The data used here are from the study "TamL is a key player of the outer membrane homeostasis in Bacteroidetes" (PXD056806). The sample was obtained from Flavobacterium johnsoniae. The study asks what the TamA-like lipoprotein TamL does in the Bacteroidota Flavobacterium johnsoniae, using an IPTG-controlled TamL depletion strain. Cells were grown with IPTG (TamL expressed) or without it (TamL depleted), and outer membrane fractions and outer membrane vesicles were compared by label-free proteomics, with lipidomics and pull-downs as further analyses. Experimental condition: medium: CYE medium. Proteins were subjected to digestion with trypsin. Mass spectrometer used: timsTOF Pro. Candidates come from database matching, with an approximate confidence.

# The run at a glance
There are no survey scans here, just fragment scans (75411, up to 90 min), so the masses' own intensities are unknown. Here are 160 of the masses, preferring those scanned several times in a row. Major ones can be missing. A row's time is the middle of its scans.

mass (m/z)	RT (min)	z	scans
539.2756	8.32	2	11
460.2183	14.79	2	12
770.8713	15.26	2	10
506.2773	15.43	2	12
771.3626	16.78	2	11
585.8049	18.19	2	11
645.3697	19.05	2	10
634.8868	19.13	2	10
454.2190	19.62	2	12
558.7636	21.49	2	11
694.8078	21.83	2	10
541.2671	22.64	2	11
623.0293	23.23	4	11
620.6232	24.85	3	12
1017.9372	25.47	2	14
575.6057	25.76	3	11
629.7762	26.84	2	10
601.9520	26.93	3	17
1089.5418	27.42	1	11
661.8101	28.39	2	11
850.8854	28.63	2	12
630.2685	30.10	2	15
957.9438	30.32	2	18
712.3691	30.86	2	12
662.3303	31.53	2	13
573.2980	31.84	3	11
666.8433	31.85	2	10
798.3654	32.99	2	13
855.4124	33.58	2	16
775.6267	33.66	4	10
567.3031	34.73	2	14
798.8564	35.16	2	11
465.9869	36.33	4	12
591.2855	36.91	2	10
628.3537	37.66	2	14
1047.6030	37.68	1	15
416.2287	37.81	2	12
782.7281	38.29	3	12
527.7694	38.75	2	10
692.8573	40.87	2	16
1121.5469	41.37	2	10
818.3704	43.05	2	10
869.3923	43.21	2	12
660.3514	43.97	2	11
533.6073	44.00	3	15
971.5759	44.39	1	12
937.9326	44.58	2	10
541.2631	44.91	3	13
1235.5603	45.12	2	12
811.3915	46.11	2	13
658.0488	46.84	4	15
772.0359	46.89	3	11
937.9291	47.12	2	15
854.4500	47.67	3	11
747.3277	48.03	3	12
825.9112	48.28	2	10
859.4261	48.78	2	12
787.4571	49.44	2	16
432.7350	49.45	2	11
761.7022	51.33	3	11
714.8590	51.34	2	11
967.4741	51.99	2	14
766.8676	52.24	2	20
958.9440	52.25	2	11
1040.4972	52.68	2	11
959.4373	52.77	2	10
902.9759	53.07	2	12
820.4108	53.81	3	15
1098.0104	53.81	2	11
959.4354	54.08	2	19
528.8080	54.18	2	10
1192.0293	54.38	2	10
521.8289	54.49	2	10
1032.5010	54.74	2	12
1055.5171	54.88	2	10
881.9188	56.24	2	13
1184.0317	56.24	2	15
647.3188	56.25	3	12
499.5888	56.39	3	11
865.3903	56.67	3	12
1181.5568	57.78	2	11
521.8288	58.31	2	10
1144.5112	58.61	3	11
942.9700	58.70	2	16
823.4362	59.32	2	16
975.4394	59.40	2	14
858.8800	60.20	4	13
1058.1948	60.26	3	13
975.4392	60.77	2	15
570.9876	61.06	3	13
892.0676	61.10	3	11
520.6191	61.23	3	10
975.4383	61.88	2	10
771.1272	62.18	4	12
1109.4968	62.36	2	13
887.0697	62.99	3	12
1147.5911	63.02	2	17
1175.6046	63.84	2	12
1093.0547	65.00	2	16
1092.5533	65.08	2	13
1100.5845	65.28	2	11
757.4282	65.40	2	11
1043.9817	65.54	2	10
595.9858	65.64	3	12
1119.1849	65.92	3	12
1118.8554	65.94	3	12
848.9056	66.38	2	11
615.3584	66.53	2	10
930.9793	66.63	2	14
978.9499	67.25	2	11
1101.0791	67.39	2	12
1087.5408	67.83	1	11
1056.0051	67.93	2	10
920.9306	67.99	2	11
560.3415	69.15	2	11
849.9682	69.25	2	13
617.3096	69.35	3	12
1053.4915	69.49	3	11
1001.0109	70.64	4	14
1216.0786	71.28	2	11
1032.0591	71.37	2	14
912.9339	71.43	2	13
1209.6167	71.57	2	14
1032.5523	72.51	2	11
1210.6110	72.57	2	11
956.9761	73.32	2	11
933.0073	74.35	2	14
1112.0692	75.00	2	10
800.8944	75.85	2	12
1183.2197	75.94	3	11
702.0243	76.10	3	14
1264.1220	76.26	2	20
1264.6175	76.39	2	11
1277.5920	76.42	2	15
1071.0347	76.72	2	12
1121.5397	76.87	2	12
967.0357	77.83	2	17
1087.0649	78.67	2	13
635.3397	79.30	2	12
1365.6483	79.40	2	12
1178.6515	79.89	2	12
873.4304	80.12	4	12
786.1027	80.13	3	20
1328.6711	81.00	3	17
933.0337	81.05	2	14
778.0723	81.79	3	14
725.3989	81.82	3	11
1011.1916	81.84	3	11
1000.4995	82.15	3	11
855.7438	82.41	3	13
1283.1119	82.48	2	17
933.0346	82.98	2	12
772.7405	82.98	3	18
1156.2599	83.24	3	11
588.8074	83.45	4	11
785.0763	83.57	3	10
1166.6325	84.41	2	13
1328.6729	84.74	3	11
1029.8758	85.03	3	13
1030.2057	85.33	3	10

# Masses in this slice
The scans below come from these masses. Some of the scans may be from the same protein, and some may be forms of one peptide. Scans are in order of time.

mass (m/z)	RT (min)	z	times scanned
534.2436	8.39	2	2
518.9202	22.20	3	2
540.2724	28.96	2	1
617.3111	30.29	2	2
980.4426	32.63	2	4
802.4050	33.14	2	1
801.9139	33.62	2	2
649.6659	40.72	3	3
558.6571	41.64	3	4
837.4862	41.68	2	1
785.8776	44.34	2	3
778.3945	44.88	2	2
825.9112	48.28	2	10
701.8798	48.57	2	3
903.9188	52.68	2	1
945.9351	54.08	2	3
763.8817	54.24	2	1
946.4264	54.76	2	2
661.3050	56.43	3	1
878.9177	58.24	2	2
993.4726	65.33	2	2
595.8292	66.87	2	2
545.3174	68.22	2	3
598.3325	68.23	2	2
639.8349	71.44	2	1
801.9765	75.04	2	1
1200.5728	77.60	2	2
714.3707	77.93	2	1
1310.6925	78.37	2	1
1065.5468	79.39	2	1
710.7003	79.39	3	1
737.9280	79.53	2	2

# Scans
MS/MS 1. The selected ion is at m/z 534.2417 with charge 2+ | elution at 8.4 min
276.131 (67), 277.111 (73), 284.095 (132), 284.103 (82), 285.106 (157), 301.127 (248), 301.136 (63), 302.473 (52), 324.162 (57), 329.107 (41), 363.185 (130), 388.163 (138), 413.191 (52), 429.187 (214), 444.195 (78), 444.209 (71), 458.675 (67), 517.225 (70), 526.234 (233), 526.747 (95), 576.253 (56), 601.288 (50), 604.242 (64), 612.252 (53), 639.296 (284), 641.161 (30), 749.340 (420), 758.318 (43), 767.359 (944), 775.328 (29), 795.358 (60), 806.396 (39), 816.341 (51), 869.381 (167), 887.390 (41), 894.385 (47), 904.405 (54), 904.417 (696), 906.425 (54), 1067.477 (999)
Rank 1: YHQFESEK
Match confidence: high
Source protein: TonB-dependent receptor, plug (Fjoh_4916, A5FA54)
What each peak is:
363.185 → y3 +SEK
639.296 → y5 +FE
767.359 → y6 +Q
904.417 → y7 +H
301.127 → b2 +YH
429.187 → b3 +Q
576.253 → b4 +F
749.340 → y6-H2O
887.390 → y7-NH3
444.195 → y7-NH3^2+
388.163 → b6-NH3^2+
1067.477 → parent
276.131 → internal QF
413.191 → internal HQF

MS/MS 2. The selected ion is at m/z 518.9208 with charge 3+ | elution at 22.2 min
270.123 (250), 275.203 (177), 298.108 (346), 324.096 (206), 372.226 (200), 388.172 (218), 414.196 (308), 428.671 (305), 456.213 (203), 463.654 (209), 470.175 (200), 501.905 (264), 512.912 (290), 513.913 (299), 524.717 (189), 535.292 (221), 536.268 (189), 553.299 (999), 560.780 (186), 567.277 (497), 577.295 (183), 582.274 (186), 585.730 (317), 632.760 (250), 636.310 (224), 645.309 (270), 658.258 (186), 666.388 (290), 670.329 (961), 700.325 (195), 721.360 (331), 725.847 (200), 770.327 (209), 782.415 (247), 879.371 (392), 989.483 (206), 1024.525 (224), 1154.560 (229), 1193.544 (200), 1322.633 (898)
Rank 1: NTWEDKDLYDKK
Match confidence: high
Source protein: Phosphoenolpyruvate carboxykinase (ATP) (pckA, A5FK68)
What each peak is:
275.203 → y2 +KK
553.299 → y4 +YD
666.388 → y5 +L
1024.525 → y8 +DKD
577.295 → y9^2+ +E
670.329 → y10^2+ +W
372.226 → y3-H2O
535.292 → y4-H2O
536.268 → y4-NH3
1322.633 → y10-NH3
512.912 → parent-H2O^3+

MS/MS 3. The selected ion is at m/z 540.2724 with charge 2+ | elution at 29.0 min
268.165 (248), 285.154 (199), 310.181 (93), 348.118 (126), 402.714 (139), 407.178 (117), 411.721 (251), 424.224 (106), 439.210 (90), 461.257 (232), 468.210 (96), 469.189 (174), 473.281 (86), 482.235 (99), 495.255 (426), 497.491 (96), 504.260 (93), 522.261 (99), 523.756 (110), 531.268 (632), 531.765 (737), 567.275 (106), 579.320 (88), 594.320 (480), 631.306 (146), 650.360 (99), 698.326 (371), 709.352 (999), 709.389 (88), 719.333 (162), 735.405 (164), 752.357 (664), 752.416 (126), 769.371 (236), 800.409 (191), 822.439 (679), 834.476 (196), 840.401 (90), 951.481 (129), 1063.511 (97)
Rank 1: QEIDVANYK
Match confidence: high
Source protein: TonB-dependent receptor, plug (Fjoh_4916, A5FA54)
What each peak is:
310.181 → y2 +YK
424.224 → y3 +N
495.255 → y4 +A
594.320 → y5 +V
709.352 → y6 +D
822.439 → y7 +I
411.721 → y7^2+
951.481 → y8 +E
402.714 → y7-H2O^2+
468.210 → b4-H2O
469.189 → b4-NH3
567.275 → b5-H2O
752.357 → b7-H2O
531.268 → parent-H2O^2+
531.765 → parent-NH3^2+
285.154 → internal VAN

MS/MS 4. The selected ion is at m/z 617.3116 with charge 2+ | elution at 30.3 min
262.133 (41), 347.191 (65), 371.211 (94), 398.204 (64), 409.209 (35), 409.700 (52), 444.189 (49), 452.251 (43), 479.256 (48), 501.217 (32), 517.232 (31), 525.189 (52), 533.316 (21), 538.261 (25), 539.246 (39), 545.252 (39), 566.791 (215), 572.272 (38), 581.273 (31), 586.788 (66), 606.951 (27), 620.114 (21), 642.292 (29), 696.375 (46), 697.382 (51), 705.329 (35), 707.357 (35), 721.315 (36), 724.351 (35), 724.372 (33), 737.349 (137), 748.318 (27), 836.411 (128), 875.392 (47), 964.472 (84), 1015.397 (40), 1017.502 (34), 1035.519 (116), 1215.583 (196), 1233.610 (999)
Rank 1: TPAQVQAEFDK
Match confidence: high
Source protein: Glucose-6-phosphate isomerase (pgi, A5FLZ7)
What each peak is:
409.209 → y3 +FDK
538.261 → y4 +E
737.349 → y6 +QA
836.411 → y7 +V
964.472 → y8 +Q
1035.519 → y9 +A
566.791 → y10^2+ +P
398.204 → b4
696.375 → b7 +VQA
409.700 → y7-H2O^2+
1017.502 → y9-H2O
479.256 → b5-H2O
1233.610 → parent

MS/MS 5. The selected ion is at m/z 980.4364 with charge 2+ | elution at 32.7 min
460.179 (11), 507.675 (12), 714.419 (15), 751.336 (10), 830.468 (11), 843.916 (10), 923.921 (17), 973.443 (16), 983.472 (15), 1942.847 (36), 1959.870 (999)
Rank 1: NC(cam)LAQDEANDDLYYKK
Match confidence: low
Source protein: Quinol:cytochrome c oxidoreductase quinone-binding subunit 2 (SAMN05444388_101276, A0A1M6RC66), if the peptide is right
What each peak is:
714.419 → y5
751.336 → y12^2+
1959.870 → parent

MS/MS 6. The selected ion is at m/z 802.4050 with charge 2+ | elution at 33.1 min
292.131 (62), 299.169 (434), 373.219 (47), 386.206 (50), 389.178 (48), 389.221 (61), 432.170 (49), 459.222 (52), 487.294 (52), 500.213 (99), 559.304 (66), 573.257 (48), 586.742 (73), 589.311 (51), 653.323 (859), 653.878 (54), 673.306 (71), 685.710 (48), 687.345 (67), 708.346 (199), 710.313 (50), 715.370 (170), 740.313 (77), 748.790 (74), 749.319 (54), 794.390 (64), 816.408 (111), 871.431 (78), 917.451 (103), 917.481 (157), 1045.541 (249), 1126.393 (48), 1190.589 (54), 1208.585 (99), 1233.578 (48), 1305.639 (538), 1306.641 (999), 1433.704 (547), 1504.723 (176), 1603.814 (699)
Rank 1: VAQPYGATTNN(deam)LPTR
Match confidence: low
Other candidates: VAQPYGATTN(deam)NLPTR, very low
Source protein: TonB-dependent receptor, plug (Fjoh_4916, A5FA54)
What each peak is (first sequence):
373.219 → y3 +PTR
715.370 → y6 +NN(deam)L
816.408 → y7 +T
917.481 → y8 +T
1045.541 → y10 +GA
1208.585 → y11 +Y
1305.639 → y12 +P
653.323 → y12^2+
1433.704 → y13 +Q
1504.723 → y14 +A
299.169 → b3 +VAQ
687.345 → b7
1190.589 → y11-H2O
708.346 → y13-H2O^2+
871.431 → b9-H2O
389.178 → internal QPY
432.170 → internal TTNN(deam)

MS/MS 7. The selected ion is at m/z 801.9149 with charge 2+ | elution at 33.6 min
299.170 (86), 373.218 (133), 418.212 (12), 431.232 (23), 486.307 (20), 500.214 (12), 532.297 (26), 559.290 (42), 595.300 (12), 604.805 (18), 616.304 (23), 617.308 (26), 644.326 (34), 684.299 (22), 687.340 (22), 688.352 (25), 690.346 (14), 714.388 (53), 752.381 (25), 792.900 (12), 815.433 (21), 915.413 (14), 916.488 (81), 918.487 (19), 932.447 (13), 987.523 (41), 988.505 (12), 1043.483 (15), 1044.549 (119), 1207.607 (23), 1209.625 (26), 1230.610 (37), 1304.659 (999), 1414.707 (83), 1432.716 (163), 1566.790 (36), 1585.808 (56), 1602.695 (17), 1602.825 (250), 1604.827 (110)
Rank 1: VAQPYGATTNNLPTR
Match confidence: high
Source protein: TonB-dependent receptor, plug (Fjoh_4916, A5FA54)
What each peak is:
373.218 → y3 +PTR
486.307 → y4 +L
714.388 → y6 +NN
815.433 → y7 +T
916.488 → y8 +T
987.523 → y9 +A
1044.549 → y10 +G
1207.607 → y11 +Y
1304.659 → y12 +P
1432.716 → y13 +Q
752.381 → y14^2+ +A
299.170 → b3 +VAQ
559.290 → b5 +PY
616.304 → b6 +G
687.340 → b7 +A
1230.610 → b12
595.300 → y11-H2O^2+
644.326 → y12-NH3^2+
1414.707 → y13-H2O
792.900 → parent-H2O^2+
1602.825 → parent

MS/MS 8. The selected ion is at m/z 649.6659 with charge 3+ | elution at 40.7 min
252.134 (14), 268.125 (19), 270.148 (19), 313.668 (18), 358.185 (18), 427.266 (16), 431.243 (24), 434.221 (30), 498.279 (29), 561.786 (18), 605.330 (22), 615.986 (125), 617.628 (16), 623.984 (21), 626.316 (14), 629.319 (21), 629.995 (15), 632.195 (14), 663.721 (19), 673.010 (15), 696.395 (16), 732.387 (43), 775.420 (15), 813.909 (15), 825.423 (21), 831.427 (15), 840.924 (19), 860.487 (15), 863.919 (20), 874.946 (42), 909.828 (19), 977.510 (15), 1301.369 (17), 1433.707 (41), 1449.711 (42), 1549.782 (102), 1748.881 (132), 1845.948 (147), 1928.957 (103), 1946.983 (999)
Rank 1: TPAQVQAEFDKQGLSAEK
Match confidence: high
Source protein: Glucose-6-phosphate isomerase (pgi, A5FLZ7)
What each peak is:
434.221 → y4
732.387 → y7 +QGL
860.487 → y8 +K
561.786 → y10^2+ +FD
626.316 → y11^2+ +E
1549.782 → y14 +VQA
1748.881 → y16 +AQ
874.946 → y16^2+
1845.948 → y17 +P
615.986 → y17^3+
270.148 → b3 +TPA
825.423 → b8
358.185 → y7-NH3^2+
1433.707 → y13-NH3
252.134 → b3-H2O
1946.983 → parent
427.266 → internal KQGL

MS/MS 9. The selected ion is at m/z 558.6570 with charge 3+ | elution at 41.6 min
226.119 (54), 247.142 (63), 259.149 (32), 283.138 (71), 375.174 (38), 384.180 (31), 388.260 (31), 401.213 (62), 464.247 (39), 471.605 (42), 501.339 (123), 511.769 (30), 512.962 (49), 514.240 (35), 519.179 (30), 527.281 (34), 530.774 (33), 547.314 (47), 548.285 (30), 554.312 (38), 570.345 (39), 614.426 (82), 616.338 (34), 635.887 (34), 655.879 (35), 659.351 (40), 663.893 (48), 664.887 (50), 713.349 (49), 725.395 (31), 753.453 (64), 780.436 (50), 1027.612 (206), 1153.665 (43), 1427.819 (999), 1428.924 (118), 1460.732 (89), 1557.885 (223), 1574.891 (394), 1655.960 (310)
Rank 1: VFTGNKPTNTILIQK
Match confidence: high
Source protein: Glucose-6-phosphate isomerase (pgi, A5FLZ7)
What each peak is:
388.260 → y3 +IQK
501.339 → y4 +L
614.426 → y5 +I
1027.612 → y9
663.893 → y12^2+ +GNK
1427.819 → y13 +T
1574.891 → y14 +F
247.142 → b2 +VF
530.774 → b10^2+
401.213 → internal TGNK
527.281 → internal PTNTI

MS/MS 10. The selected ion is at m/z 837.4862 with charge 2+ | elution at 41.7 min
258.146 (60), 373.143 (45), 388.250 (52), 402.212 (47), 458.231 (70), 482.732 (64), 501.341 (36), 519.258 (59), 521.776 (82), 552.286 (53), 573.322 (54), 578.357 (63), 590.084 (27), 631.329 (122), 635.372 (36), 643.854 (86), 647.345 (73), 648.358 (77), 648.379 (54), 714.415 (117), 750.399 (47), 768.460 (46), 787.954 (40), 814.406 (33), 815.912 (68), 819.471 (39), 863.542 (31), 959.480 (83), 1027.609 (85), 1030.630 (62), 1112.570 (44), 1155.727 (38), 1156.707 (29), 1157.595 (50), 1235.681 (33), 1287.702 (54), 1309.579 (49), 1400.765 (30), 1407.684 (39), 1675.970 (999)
The same neutral mass as scan 9, at another charge and at about the same time. Recurring here: scan 9's y3, y4 and y9.
Rank 1: VFTGNKPTNTILIQK
Match confidence: high
Source protein: Glucose-6-phosphate isomerase (pgi, A5FLZ7)
What each peak is:
388.250 → y3 +IQK
501.341 → y4 +L
1027.609 → y9
1155.727 → y10 +K
578.357 → y10^2+
635.372 → y11^2+ +N
714.415 → y13^2+ +TG
787.954 → y14^2+ +F
519.258 → b5
647.345 → b6 +K
959.480 → b9 +PTN
643.854 → b12^2+ +TIL
258.146 → y2-NH3
521.776 → b10-H2O^2+

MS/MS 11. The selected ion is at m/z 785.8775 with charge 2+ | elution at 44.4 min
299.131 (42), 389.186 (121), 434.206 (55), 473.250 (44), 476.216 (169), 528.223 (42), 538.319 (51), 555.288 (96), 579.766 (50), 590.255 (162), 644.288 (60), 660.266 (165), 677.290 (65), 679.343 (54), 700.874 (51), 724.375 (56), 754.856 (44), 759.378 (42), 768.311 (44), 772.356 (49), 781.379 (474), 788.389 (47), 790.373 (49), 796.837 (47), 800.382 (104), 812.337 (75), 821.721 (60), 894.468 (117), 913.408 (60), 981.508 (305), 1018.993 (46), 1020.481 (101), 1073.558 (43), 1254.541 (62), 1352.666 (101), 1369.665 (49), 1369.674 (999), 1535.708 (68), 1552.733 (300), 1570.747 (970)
Rank 1: NSPYQSLGGETVYR
Match confidence: high
Source protein: TonB-dependent receptor, plug (Fjoh_4916, A5FA54)
What each peak is:
724.375 → y6
781.379 → y7 +G
894.468 → y8 +L
981.508 → y9 +S
555.288 → y10^2+ +Q
1369.674 → y12 +PY
299.131 → b3 +NSP
590.255 → b5 +YQ
677.290 → b6 +S
790.373 → b7 +L
1352.666 → y12-NH3
660.266 → b6-NH3
772.356 → b7-H2O
1570.747 → parent
476.216 → internal SPYQ

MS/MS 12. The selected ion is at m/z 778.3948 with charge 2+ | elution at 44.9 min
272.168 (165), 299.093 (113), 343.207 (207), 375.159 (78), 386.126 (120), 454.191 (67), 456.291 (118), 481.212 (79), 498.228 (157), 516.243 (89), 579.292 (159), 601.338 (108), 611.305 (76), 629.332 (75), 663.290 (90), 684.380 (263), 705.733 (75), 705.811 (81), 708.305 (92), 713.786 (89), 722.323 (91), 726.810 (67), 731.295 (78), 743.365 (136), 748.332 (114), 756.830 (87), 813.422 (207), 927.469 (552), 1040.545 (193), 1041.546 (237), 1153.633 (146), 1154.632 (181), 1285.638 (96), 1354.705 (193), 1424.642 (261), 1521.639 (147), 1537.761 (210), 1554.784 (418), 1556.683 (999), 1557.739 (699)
Rank 1: SNNSLLNENNIAPR
Match confidence: high
Source protein: TonB-dependent receptor, plug (Fjoh_4916, A5FA54)
What each peak is:
272.168 → y2 +PR
343.207 → y3 +A
456.291 → y4 +I
684.380 → y6 +NN
813.422 → y7 +E
927.469 → y8 +N
1040.545 → y9 +L
1153.633 → y10 +L
1354.705 → y12 +NS
516.243 → b5
629.332 → b6 +L
743.365 → b7 +N
299.093 → b3-NH3
386.126 → b4-NH3
498.228 → b5-H2O
611.305 → b6-H2O
1041.546 → y9 13C
1154.632 → y10 13C

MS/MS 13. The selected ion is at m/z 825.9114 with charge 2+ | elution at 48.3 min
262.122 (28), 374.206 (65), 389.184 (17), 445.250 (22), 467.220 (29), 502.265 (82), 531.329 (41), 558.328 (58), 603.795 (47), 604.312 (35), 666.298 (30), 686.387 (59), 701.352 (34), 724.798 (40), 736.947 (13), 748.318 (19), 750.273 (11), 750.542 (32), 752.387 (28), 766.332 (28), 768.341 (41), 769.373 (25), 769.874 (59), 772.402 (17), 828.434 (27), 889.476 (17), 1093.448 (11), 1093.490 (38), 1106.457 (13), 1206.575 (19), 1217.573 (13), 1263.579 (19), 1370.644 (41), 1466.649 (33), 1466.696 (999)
Rank 1: LAPYLQQATMESNGK
Match confidence: fairly high
Source protein: Glucose-6-phosphate isomerase (pgi, A5FLZ7)
What each peak is:
766.332 → y7
1093.490 → y10 +QQA
1206.575 → y11 +L
603.795 → y11^2+
1466.696 → y13 +PY
769.373 → y14^2+ +A
445.250 → b4
558.328 → b5 +L
686.387 → b6 +Q
748.318 → y7-H2O
374.206 → internal PYL
502.265 → internal PYLQ

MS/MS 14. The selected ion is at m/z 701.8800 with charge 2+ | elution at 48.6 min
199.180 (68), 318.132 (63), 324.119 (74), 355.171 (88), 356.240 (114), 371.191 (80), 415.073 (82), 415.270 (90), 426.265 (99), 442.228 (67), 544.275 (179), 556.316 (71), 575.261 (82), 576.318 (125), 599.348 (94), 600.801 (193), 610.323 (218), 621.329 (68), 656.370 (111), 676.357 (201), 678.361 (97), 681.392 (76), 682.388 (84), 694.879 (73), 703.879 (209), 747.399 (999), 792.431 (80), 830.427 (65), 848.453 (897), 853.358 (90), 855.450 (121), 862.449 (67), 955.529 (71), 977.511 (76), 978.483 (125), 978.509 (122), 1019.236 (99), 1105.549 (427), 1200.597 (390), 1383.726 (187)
Rank 1: ALLQETATTDAIR
Match confidence: fairly high
Source protein: 2,3,4,5-tetrahydropyridine-2,6-dicarboxylate N-succinyltransferase (Fjoh_2524, A5FGW7)
What each peak is:
676.357 → y6
747.399 → y7 +A
848.453 → y8 +T
1105.549 → y10 +QE
426.265 → b4
656.370 → b6 +ET
830.427 → y8-H2O
544.275 → y10-H2O^2+
318.132 → internal TTD
371.191 → internal LQE

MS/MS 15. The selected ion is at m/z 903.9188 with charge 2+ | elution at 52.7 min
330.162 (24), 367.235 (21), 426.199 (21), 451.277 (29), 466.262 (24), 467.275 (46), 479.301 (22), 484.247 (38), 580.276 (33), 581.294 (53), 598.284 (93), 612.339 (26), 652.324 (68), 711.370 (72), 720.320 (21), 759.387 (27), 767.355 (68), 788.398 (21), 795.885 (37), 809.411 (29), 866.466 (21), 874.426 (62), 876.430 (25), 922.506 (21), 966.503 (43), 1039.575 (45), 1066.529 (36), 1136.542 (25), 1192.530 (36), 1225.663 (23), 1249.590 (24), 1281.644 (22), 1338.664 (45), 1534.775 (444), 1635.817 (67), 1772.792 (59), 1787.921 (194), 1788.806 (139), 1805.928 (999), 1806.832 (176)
Rank 1: TDLNNNNFYLNSSYK
Match confidence: fairly high
Source protein: TonB-dependent receptor, plug (Fjoh_4916, A5FA54)
What each peak is:
484.247 → y4
598.284 → y5 +N
711.370 → y6 +L
874.426 → y7 +Y
1249.590 → y10 +NNF
795.885 → y13^2+ +LNN
330.162 → b3 +TDL
580.276 → y5-H2O
426.199 → b4-H2O
1192.530 → b10-NH3
1806.832 → parent

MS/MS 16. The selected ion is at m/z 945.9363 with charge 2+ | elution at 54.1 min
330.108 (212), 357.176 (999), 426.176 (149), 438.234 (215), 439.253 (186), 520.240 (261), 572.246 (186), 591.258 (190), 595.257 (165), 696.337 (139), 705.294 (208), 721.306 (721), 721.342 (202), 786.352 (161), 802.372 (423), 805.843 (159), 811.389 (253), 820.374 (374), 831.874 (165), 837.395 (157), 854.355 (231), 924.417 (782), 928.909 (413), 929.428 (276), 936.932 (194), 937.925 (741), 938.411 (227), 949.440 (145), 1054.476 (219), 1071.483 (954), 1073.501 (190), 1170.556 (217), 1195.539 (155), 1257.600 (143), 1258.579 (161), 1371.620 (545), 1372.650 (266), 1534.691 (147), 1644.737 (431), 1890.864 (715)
Rank 1: DIQYNSVFNNNGSGYAK
Match confidence: high
Source protein: TonB-dependent receptor, plug (Fjoh_4916, A5FA54)
What each peak is:
438.234 → y4
696.337 → y7 +NGS
924.417 → y9 +NN
1071.483 → y10 +F
1170.556 → y11 +V
1257.600 → y12 +S
1371.620 → y13 +N
1534.691 → y14 +Y
831.874 → y15^2+ +Q
357.176 → b3 +DIQ
520.240 → b4 +Y
721.306 → b6 +NS
820.374 → b7 +V
1195.539 → b10 +FNN
1054.476 → y10-NH3
1644.737 → y15-H2O
802.372 → b7-H2O
949.440 → b8-H2O
936.932 → parent-H2O^2+
1890.864 → parent

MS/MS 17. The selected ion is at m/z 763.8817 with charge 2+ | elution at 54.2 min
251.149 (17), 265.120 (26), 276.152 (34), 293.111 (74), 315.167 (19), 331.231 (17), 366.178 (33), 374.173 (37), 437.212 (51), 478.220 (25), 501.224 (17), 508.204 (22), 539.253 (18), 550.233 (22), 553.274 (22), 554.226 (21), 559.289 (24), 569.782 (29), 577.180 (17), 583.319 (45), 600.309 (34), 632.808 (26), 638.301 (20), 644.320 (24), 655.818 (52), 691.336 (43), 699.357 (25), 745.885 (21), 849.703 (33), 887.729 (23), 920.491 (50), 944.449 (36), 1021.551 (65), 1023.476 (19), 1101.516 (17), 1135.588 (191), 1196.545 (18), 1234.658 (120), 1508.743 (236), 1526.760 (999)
Rank 1: EYVNTSHIHDLAK
Match confidence: high
Source protein: Quinol:cytochrome c oxidoreductase quinone-binding subunit 2 (SAMN05444388_101276, A0A1M6RC66)
What each peak is:
331.231 → y3 +LAK
583.319 → y5 +HD
920.491 → y8 +SHI
1021.551 → y9 +T
1135.588 → y10 +N
1234.658 → y11 +V
699.357 → y12^2+ +Y
293.111 → b2 +EY
944.449 → b8
1196.545 → b10 +HD
559.289 → y10-H2O^2+
374.173 → b3-H2O
265.120 → a2
1526.760 → parent
315.167 → internal VNT
366.178 → internal IHD
437.212 → internal HDLA

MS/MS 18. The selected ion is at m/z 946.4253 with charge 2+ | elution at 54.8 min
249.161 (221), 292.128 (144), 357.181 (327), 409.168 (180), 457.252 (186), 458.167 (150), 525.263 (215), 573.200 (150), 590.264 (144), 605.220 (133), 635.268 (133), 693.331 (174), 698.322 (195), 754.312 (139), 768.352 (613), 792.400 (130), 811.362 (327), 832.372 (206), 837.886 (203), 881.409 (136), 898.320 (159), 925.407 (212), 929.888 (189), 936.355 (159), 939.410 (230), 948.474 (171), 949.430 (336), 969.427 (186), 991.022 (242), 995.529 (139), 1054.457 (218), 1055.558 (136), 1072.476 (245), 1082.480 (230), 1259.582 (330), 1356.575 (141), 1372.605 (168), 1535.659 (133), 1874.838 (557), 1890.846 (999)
Relative to scan 16, the neutral mass is about 0.98 Da heavier. Shared peaks include scan 16's b3. Moved by the same mass, divided by the ion's charge: scan 16's y9 to 925.407, y10 to 1072.476, y13 to 1372.605, y14 to 1535.659, y15^2+ to 832.372.
Rank 1: DIQYNSVFNNN(deam)GSGYAK
Match confidence: low
Other candidates: DIQYNSVFNN(deam)NGSGYAK, very low
Source protein: TonB-dependent receptor, plug (Fjoh_4916, A5FA54), if the peptide is right
What each peak is (first sequence):
525.263 → y5
811.362 → y8 +NN(deam)G
925.407 → y9 +N
1072.476 → y10 +F
1372.605 → y13 +NSV
1535.659 → y14 +Y
768.352 → y14^2+
832.372 → y15^2+ +Q
357.181 → b3 +DIQ
1054.457 → y10-H2O
949.430 → b8-H2O
292.128 → internal GYA

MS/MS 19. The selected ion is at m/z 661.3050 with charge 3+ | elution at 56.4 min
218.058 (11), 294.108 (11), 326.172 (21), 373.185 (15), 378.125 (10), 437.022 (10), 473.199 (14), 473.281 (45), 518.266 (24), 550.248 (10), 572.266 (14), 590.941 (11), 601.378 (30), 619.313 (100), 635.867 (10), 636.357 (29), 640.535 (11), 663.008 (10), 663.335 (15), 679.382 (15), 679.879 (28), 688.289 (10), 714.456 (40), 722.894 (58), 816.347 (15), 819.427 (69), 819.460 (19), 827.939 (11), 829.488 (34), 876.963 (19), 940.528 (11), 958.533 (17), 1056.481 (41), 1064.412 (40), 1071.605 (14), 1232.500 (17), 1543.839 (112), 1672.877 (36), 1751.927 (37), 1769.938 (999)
Rank 1: AGTNEVDFDDVSITQNTR
Match confidence: fairly high
Source protein: Phosphoenolpyruvate carboxykinase (ATP) (pckA, A5FK68)
What each peak is:
518.266 → y4
619.313 → y5 +T
819.427 → y7 +SI
473.199 → b5
572.266 → b6 +V
1064.412 → b10
373.185 → y3-NH3
816.347 → b8-H2O
1232.500 → b12-H2O

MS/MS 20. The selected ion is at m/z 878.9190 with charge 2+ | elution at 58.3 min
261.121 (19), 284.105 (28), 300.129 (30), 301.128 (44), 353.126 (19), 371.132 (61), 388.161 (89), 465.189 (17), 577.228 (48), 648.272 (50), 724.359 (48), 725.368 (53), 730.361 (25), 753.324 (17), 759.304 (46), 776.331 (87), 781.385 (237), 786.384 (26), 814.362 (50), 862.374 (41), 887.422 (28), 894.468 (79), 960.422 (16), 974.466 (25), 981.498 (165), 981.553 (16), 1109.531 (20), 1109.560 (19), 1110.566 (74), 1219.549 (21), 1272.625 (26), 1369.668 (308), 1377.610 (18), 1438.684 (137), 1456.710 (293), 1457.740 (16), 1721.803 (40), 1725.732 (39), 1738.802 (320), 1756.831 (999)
Compared with scan 11, the neutral mass is about 186.08 Da heavier. Shared peaks include that scan's y6, y7, y8, y9 and y12. Shifted by that mass: that scan's b5 to 776.331 (b6 here).
Rank 1: WNSPYQSLGGETVYR
Match confidence: high
Source protein: TonB-dependent receptor, plug (Fjoh_4916, A5FA54)
What each peak is:
724.359 → y6
781.385 → y7 +G
894.468 → y8 +L
981.498 → y9 +S
1109.560 → y10 +Q
1272.625 → y11 +Y
1369.668 → y12 +P
1456.710 → y13 +S
301.128 → b2 +WN
388.161 → b3 +S
648.272 → b5 +PY
776.331 → b6 +Q
1219.549 → b11
1438.684 → y13-H2O
284.105 → b2-NH3
371.132 → b3-NH3
759.304 → b6-NH3
1756.831 → parent
261.121 → internal PY

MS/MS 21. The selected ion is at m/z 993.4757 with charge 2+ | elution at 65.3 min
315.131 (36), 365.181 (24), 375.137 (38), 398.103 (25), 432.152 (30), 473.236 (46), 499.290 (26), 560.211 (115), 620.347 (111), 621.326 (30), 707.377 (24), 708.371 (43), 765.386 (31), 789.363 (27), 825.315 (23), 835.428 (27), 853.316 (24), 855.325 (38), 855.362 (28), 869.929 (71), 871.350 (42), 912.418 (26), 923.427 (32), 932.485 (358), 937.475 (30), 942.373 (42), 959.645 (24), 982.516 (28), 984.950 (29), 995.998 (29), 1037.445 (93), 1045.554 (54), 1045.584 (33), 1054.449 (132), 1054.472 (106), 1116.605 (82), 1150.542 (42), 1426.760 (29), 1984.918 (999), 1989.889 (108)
Rank 1: MNEGQFYALPQSPQTFK
Match confidence: high
Source protein: Aspartate--tRNA ligase (aspS, A5FKJ2)
What each peak is:
620.347 → y5
707.377 → y6 +S
835.428 → y7 +Q
932.485 → y8 +P
1045.554 → y9 +L
1116.605 → y10 +A
1426.760 → y12 +FY
375.137 → b3 +MNE
432.152 → b4 +G
560.211 → b5 +Q
1054.472 → b9
853.316 → b7-NH3
1037.445 → b9-NH3
984.950 → parent-NH3^2+
315.131 → internal EGQ

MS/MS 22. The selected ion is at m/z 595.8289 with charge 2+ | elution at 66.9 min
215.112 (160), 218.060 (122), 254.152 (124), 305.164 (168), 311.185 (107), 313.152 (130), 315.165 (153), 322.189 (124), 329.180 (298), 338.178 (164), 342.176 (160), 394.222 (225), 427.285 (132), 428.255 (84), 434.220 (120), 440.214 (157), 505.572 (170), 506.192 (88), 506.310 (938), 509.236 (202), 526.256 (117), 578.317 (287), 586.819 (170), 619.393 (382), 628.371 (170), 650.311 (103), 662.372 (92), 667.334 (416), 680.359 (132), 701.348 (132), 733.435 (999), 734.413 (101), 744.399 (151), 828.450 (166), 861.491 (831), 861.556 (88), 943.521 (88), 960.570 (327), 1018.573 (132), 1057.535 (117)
Rank 1: ETVQNILAFR
Match confidence: high
Source protein: Glucose-6-phosphate 1-dehydrogenase (zwf, A5FAH4)
What each peak is:
322.189 → y2 +FR
506.310 → y4 +LA
619.393 → y5 +I
733.435 → y6 +N
861.491 → y7 +Q
960.570 → y8 +V
305.164 → y2-NH3
943.521 → y8-NH3
440.214 → b4-H2O
667.334 → b6-H2O
586.819 → parent-H2O^2+
329.180 → internal TVQ
342.176 → internal VQN

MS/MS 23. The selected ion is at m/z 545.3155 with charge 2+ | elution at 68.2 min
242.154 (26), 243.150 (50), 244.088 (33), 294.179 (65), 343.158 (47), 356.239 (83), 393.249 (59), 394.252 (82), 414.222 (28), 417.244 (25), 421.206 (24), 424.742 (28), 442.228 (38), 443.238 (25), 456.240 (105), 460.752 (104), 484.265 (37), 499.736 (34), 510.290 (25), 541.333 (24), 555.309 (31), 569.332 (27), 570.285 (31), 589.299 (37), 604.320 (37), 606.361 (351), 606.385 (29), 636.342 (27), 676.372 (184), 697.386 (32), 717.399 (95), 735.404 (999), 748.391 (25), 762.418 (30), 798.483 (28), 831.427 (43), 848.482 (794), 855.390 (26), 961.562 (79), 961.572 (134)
Rank 1: GALLENVVFK
Match confidence: high
Source protein: Phosphoenolpyruvate carboxykinase (ATP) (pckA, A5FK68)
What each peak is:
294.179 → y2 +FK
393.249 → y3 +V
606.361 → y5 +NV
735.404 → y6 +E
848.482 → y7 +L
424.742 → y7^2+
961.572 → y8 +L
697.386 → b7
717.399 → y6-H2O
343.158 → internal ENV
442.228 → internal ENVV

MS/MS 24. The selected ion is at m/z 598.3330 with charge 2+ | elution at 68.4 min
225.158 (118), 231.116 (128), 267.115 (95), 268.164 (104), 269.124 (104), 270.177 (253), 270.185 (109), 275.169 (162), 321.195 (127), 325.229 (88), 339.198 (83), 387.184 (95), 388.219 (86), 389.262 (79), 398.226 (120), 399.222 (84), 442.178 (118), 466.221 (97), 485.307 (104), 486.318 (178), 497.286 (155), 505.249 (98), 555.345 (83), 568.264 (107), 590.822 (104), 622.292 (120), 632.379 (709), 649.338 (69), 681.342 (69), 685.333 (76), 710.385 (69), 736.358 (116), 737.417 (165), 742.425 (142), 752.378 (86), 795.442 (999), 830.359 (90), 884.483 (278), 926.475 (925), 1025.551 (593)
Rank 1: AVVMYFPIQK
Match confidence: high
Source protein: 2,3,4,5-tetrahydropyridine-2,6-dicarboxylate N-succinyltransferase (Fjoh_2524, A5FGW7)
What each peak is:
275.169 → y2 +QK
485.307 → y4 +PI
632.379 → y5 +F
795.442 → y6 +Y
398.226 → y6^2+
926.475 → y7 +M
1025.551 → y8 +V
270.185 → b3 +AVV
231.116 → internal VM
442.178 → internal MYF

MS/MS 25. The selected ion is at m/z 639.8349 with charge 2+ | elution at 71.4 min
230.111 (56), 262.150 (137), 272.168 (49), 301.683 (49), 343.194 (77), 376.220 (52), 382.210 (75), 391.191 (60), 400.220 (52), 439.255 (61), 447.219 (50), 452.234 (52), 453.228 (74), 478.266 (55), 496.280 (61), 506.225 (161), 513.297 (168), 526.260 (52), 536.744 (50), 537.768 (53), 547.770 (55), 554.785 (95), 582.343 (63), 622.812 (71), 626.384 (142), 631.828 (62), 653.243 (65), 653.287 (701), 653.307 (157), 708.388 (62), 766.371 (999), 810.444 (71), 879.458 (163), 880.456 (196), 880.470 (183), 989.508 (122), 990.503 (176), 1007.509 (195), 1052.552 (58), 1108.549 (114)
Rank 1: GITQLIFDESR
Match confidence: high
Source protein: Aspartate--tRNA ligase (aspS, A5FKJ2)
What each peak is:
262.150 → y2 +SR
391.191 → y3 +E
506.225 → y4 +D
653.287 → y5 +F
766.371 → y6 +I
879.458 → y7 +L
1007.509 → y8 +Q
1108.549 → y9 +T
554.785 → y9^2+
400.220 → b4
513.297 → b5 +L
626.384 → b6 +I
989.508 → y8-H2O
990.503 → y8-NH3
382.210 → b4-H2O
496.280 → b5-NH3
230.111 → internal TQ
343.194 → internal ITQ

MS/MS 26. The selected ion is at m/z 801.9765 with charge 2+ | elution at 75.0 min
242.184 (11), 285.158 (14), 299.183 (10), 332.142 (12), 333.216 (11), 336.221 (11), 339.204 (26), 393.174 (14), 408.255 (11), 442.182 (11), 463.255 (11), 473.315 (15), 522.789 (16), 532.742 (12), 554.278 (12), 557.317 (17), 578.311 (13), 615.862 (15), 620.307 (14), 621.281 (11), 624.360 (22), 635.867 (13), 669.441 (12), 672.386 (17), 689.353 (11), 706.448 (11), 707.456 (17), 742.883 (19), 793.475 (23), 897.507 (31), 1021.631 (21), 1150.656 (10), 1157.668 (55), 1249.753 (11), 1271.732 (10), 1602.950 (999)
Rank 1: KLNPETTLFLIVSK
Match confidence: high
Source protein: Glucose-6-phosphate isomerase (pgi, A5FLZ7)
What each peak is:
333.216 → y3 +VSK
706.448 → y6 +FLI
1021.631 → y9 +TTL
1150.656 → y10 +E
624.360 → y11^2+ +P
242.184 → b2 +KL
897.507 → b8
522.789 → b9^2+ +F
1157.668 → b10 +L
635.867 → b11^2+ +I
615.862 → y11-NH3^2+
672.386 → y12-H2O^2+
339.204 → b3-NH3
793.475 → parent-NH3^2+
1602.950 → parent

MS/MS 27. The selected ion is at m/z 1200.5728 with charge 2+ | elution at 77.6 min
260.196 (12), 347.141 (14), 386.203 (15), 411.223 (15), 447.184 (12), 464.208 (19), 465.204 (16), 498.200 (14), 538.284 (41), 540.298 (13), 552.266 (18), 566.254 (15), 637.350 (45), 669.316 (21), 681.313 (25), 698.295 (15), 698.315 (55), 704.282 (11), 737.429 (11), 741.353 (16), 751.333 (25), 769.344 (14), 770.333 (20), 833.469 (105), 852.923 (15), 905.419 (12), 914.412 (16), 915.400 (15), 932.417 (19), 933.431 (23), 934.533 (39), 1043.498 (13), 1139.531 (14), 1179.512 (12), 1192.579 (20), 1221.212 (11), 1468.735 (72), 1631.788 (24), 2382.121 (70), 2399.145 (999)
Rank 1: TSQFSFAYGDFSQTPVVDYIK
Match confidence: fairly high
Source protein: TonB-dependent receptor, plug (Fjoh_4916, A5FA54)
What each peak is:
260.196 → y2 +IK
538.284 → y4 +DY
637.350 → y5 +V
833.469 → y7 +PV
934.533 → y8 +T
1468.735 → y13
1631.788 → y14 +Y
464.208 → b4
698.315 → b6 +SF
769.344 → b7 +A
932.417 → b8 +Y
447.184 → b4-NH3
751.333 → b7-H2O
914.412 → b8-H2O
915.400 → b8-NH3
741.353 → a7
411.223 → internal PVVD

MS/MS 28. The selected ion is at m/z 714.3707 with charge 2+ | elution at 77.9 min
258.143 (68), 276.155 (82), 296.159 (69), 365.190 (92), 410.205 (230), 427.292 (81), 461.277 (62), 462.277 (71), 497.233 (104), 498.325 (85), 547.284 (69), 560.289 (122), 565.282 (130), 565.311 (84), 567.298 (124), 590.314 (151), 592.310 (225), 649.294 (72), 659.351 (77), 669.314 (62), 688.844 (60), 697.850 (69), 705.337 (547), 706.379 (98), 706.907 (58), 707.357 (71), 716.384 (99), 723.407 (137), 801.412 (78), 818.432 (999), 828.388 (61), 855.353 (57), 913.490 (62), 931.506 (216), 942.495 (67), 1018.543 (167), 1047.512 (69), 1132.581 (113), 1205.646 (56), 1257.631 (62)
Rank 1: (pyro)-QLANSILDEINSK
Match confidence: high
Source protein: Glucose-6-phosphate isomerase (pgi, A5FLZ7)
What each peak is:
461.277 → y4
590.314 → y5 +E
705.337 → y6 +D
818.432 → y7 +L
931.506 → y8 +I
1018.543 → y9 +S
1132.581 → y10 +N
296.159 → b3 +(pyro)-QLA
410.205 → b4 +N
497.233 → b5 +S
723.407 → b7 +IL
801.412 → y7-NH3
913.490 → y8-H2O
592.310 → b6-H2O
706.379 → b7-NH3

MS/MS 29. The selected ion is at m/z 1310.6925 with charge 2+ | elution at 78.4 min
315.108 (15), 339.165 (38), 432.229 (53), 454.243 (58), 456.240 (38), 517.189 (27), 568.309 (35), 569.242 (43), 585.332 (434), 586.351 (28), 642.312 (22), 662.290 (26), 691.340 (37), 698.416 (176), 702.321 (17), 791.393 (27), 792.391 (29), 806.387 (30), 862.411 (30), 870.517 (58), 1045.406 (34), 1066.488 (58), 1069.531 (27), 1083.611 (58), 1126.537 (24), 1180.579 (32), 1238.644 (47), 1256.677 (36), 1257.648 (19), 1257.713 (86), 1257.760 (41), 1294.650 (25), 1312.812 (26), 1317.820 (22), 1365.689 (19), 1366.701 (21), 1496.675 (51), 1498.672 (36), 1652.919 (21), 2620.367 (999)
Rank 1: SSLSVNMAYINLAPYQAVIPQNVK
Match confidence: low
Source protein: TonB-dependent receptor, plug (Fjoh_4916, A5FA54), if the peptide is right
What each peak is:
585.332 → y5
698.416 → y6 +I
1256.677 → y11
1180.579 → b11
568.309 → y5-NH3
456.240 → b5-H2O
702.321 → b7-NH3
2620.367 → parent

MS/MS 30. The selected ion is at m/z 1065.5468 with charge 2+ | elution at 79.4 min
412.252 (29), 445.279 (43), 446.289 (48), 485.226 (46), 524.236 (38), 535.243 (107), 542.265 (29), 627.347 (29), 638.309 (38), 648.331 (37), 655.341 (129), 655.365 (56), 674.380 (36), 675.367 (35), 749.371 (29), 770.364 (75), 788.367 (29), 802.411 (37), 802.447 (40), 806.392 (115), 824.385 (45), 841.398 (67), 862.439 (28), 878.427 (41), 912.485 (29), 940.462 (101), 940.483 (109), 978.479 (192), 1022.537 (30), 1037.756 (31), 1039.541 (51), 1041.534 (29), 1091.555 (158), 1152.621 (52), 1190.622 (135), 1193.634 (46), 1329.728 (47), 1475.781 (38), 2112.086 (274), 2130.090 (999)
Rank 1: ENINALDAVVITAGTLESGDK
Match confidence: high
Source protein: TonB-dependent receptor, plug (Fjoh_4916, A5FA54)
What each peak is:
535.243 → y5
648.331 → y6 +L
749.371 → y7 +T
806.392 → y8 +G
978.479 → y10 +TA
1091.555 → y11 +I
1190.622 → y12 +V
1475.781 → y15 +DAV
542.265 → b5
655.341 → b6 +L
770.364 → b7 +D
841.398 → b8 +A
940.483 → b9 +V
1039.541 → b10 +V
1152.621 → b11 +I
788.367 → y8-H2O
524.236 → b5-H2O
638.309 → b6-NH3
824.385 → b8-NH3
627.347 → a6
912.485 → a9
2130.090 → parent

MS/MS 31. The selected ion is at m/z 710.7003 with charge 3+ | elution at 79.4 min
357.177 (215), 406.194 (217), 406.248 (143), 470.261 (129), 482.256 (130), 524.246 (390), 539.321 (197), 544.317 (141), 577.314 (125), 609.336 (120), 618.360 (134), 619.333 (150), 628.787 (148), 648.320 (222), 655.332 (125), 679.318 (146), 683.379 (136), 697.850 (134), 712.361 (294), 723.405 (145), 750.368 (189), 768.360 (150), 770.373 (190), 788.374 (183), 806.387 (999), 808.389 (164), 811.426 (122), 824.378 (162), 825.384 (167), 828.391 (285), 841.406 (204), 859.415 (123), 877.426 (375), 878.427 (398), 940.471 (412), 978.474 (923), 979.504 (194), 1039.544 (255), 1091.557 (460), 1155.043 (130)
The same neutral mass as scan 30, in a different charge state and at about the same time. Recurring here: scan 30's b7, b8, b9, b10, y6, y8, y10 and y11.
Rank 1: ENINALDAVVITAGTLESGDK
Match confidence: high
Source protein: TonB-dependent receptor, plug (Fjoh_4916, A5FA54)
What each peak is:
406.194 → y4
648.320 → y6 +LE
806.387 → y8 +GT
877.426 → y9 +A
978.474 → y10 +T
1091.557 → y11 +I
357.177 → b3 +ENI
770.373 → b7
841.406 → b8 +A
940.471 → b9 +V
1039.544 → b10 +V
788.374 → y8-H2O
859.415 → y9-H2O
524.246 → b5-H2O
824.378 → b8-NH3
825.384 → b8-NH3 13C
878.427 → y9 13C

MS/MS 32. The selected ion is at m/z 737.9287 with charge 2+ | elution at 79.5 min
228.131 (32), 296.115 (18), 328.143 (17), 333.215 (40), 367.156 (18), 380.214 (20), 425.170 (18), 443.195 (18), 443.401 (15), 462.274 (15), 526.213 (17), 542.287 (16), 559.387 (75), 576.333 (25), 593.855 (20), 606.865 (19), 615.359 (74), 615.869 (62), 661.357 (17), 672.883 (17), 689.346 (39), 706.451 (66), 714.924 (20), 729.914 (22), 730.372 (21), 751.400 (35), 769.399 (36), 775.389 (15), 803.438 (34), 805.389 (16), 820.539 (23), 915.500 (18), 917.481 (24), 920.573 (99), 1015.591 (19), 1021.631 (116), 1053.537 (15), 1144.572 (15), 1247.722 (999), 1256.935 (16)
Compared with scan 26, this peptide measures about 128.10 Da lighter. Recurring here: scan 26's y3, y6 and y9. Moved by the same mass: scan 26's b8 to 769.399 (b7 here).
Rank 1: LNPETTLFLIVSK
Match confidence: high
Source protein: Glucose-6-phosphate isomerase (pgi, A5FLZ7)
What each peak is:
333.215 → y3 +VSK
559.387 → y5 +LI
706.451 → y6 +F
920.573 → y8 +TL
1021.631 → y9 +T
1247.722 → y11 +PE
228.131 → b2 +LN
769.399 → b7
615.359 → y11-H2O^2+
672.883 → y12-NH3^2+
751.400 → b7-H2O
689.346 → internal PETTLF

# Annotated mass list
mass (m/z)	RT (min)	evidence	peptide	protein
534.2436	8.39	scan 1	YHQFESEK	TonB-dependent receptor, plug (A5FA54)
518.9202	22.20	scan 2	NTWEDKDLYDKK	pckA
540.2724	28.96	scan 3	QEIDVANYK	TonB-dependent receptor, plug (A5FA54)
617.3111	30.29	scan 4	TPAQVQAEFDK	pgi
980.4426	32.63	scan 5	NC(cam)LAQDEANDDLYYKK (uncertain)	Quinol:cytochrome c oxidoreductase quinone-binding subunit 2 (A0A1M6RC66), if the peptide is right
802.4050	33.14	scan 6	VAQPYGATTNN(deam)LPTR (site uncertain)	TonB-dependent receptor, plug (A5FA54)
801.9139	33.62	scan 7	VAQPYGATTNNLPTR	TonB-dependent receptor, plug (A5FA54)
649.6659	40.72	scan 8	TPAQVQAEFDKQGLSAEK	pgi
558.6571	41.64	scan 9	VFTGNKPTNTILIQK	pgi
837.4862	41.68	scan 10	VFTGNKPTNTILIQK	pgi
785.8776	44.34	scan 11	NSPYQSLGGETVYR	TonB-dependent receptor, plug (A5FA54)
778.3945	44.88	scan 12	SNNSLLNENNIAPR	TonB-dependent receptor, plug (A5FA54)
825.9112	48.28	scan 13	LAPYLQQATMESNGK	pgi
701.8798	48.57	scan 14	ALLQETATTDAIR	2,3,4,5-tetrahydropyridine-2,6-dicarboxylate N-succinyltransferase (A5FGW7)
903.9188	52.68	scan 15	TDLNNNNFYLNSSYK	TonB-dependent receptor, plug (A5FA54)
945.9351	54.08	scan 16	DIQYNSVFNNNGSGYAK	TonB-dependent receptor, plug (A5FA54)
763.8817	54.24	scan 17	EYVNTSHIHDLAK	Quinol:cytochrome c oxidoreductase quinone-binding subunit 2 (A0A1M6RC66)
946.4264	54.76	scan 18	DIQYNSVFNNN(deam)GSGYAK (uncertain)	TonB-dependent receptor, plug (A5FA54), if the peptide is right
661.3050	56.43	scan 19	AGTNEVDFDDVSITQNTR	pckA
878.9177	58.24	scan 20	WNSPYQSLGGETVYR	TonB-dependent receptor, plug (A5FA54)
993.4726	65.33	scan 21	MNEGQFYALPQSPQTFK	aspS
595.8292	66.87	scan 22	ETVQNILAFR	zwf
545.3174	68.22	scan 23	GALLENVVFK	pckA
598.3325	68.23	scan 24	AVVMYFPIQK	2,3,4,5-tetrahydropyridine-2,6-dicarboxylate N-succinyltransferase (A5FGW7)
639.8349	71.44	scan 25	GITQLIFDESR	aspS
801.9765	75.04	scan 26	KLNPETTLFLIVSK	pgi
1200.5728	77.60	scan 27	TSQFSFAYGDFSQTPVVDYIK	TonB-dependent receptor, plug (A5FA54)
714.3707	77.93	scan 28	(pyro)-QLANSILDEINSK	pgi
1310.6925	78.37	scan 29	SSLSVNMAYINLAPYQAVIPQNVK (uncertain)	TonB-dependent receptor, plug (A5FA54), if the peptide is right
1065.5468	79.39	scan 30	ENINALDAVVITAGTLESGDK	TonB-dependent receptor, plug (A5FA54)
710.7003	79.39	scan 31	ENINALDAVVITAGTLESGDK	TonB-dependent receptor, plug (A5FA54)
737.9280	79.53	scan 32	LNPETTLFLIVSK	pgi

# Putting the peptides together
- Scans 1, 3, 6, 7, 11, 12, 15, 16, 20, 27, 30 and 31: 10 peptides of TonB-dependent receptor, plug (Fjoh_4916, A5FA54). These scans cover residues 80-88, 96-116, 175-189, 276-290, 324-338, 445-458, 468-488, 492-499 and 535-551 of its 719 residues. Scans 18 and 29 may belong here too.
- Scans 2, 19 and 23: 3 peptides of Phosphoenolpyruvate carboxykinase (ATP) (pckA, A5FK68). These scans cover residues 297-324 and 492-503 of its 534 residues.
- Scans 4, 8, 9, 10, 13, 26, 28 and 32: 7 peptides of Glucose-6-phosphate isomerase (pgi, A5FLZ7). These scans cover residues 196-209, 345-359, 436-453, 462-476 and 515-527 of its 547 residues.
- Scans 14 and 24: 2 peptides of 2,3,4,5-tetrahydropyridine-2,6-dicarboxylate N-succinyltransferase (Fjoh_2524, A5FGW7). These scans cover residues 16-28 and 58-67 of its 271 residues.
- Scans 21 and 25: 2 peptides of Aspartate--tRNA ligase (aspS, A5FKJ2). These scans cover residues 44-54 and 185-201 of its 583 residues.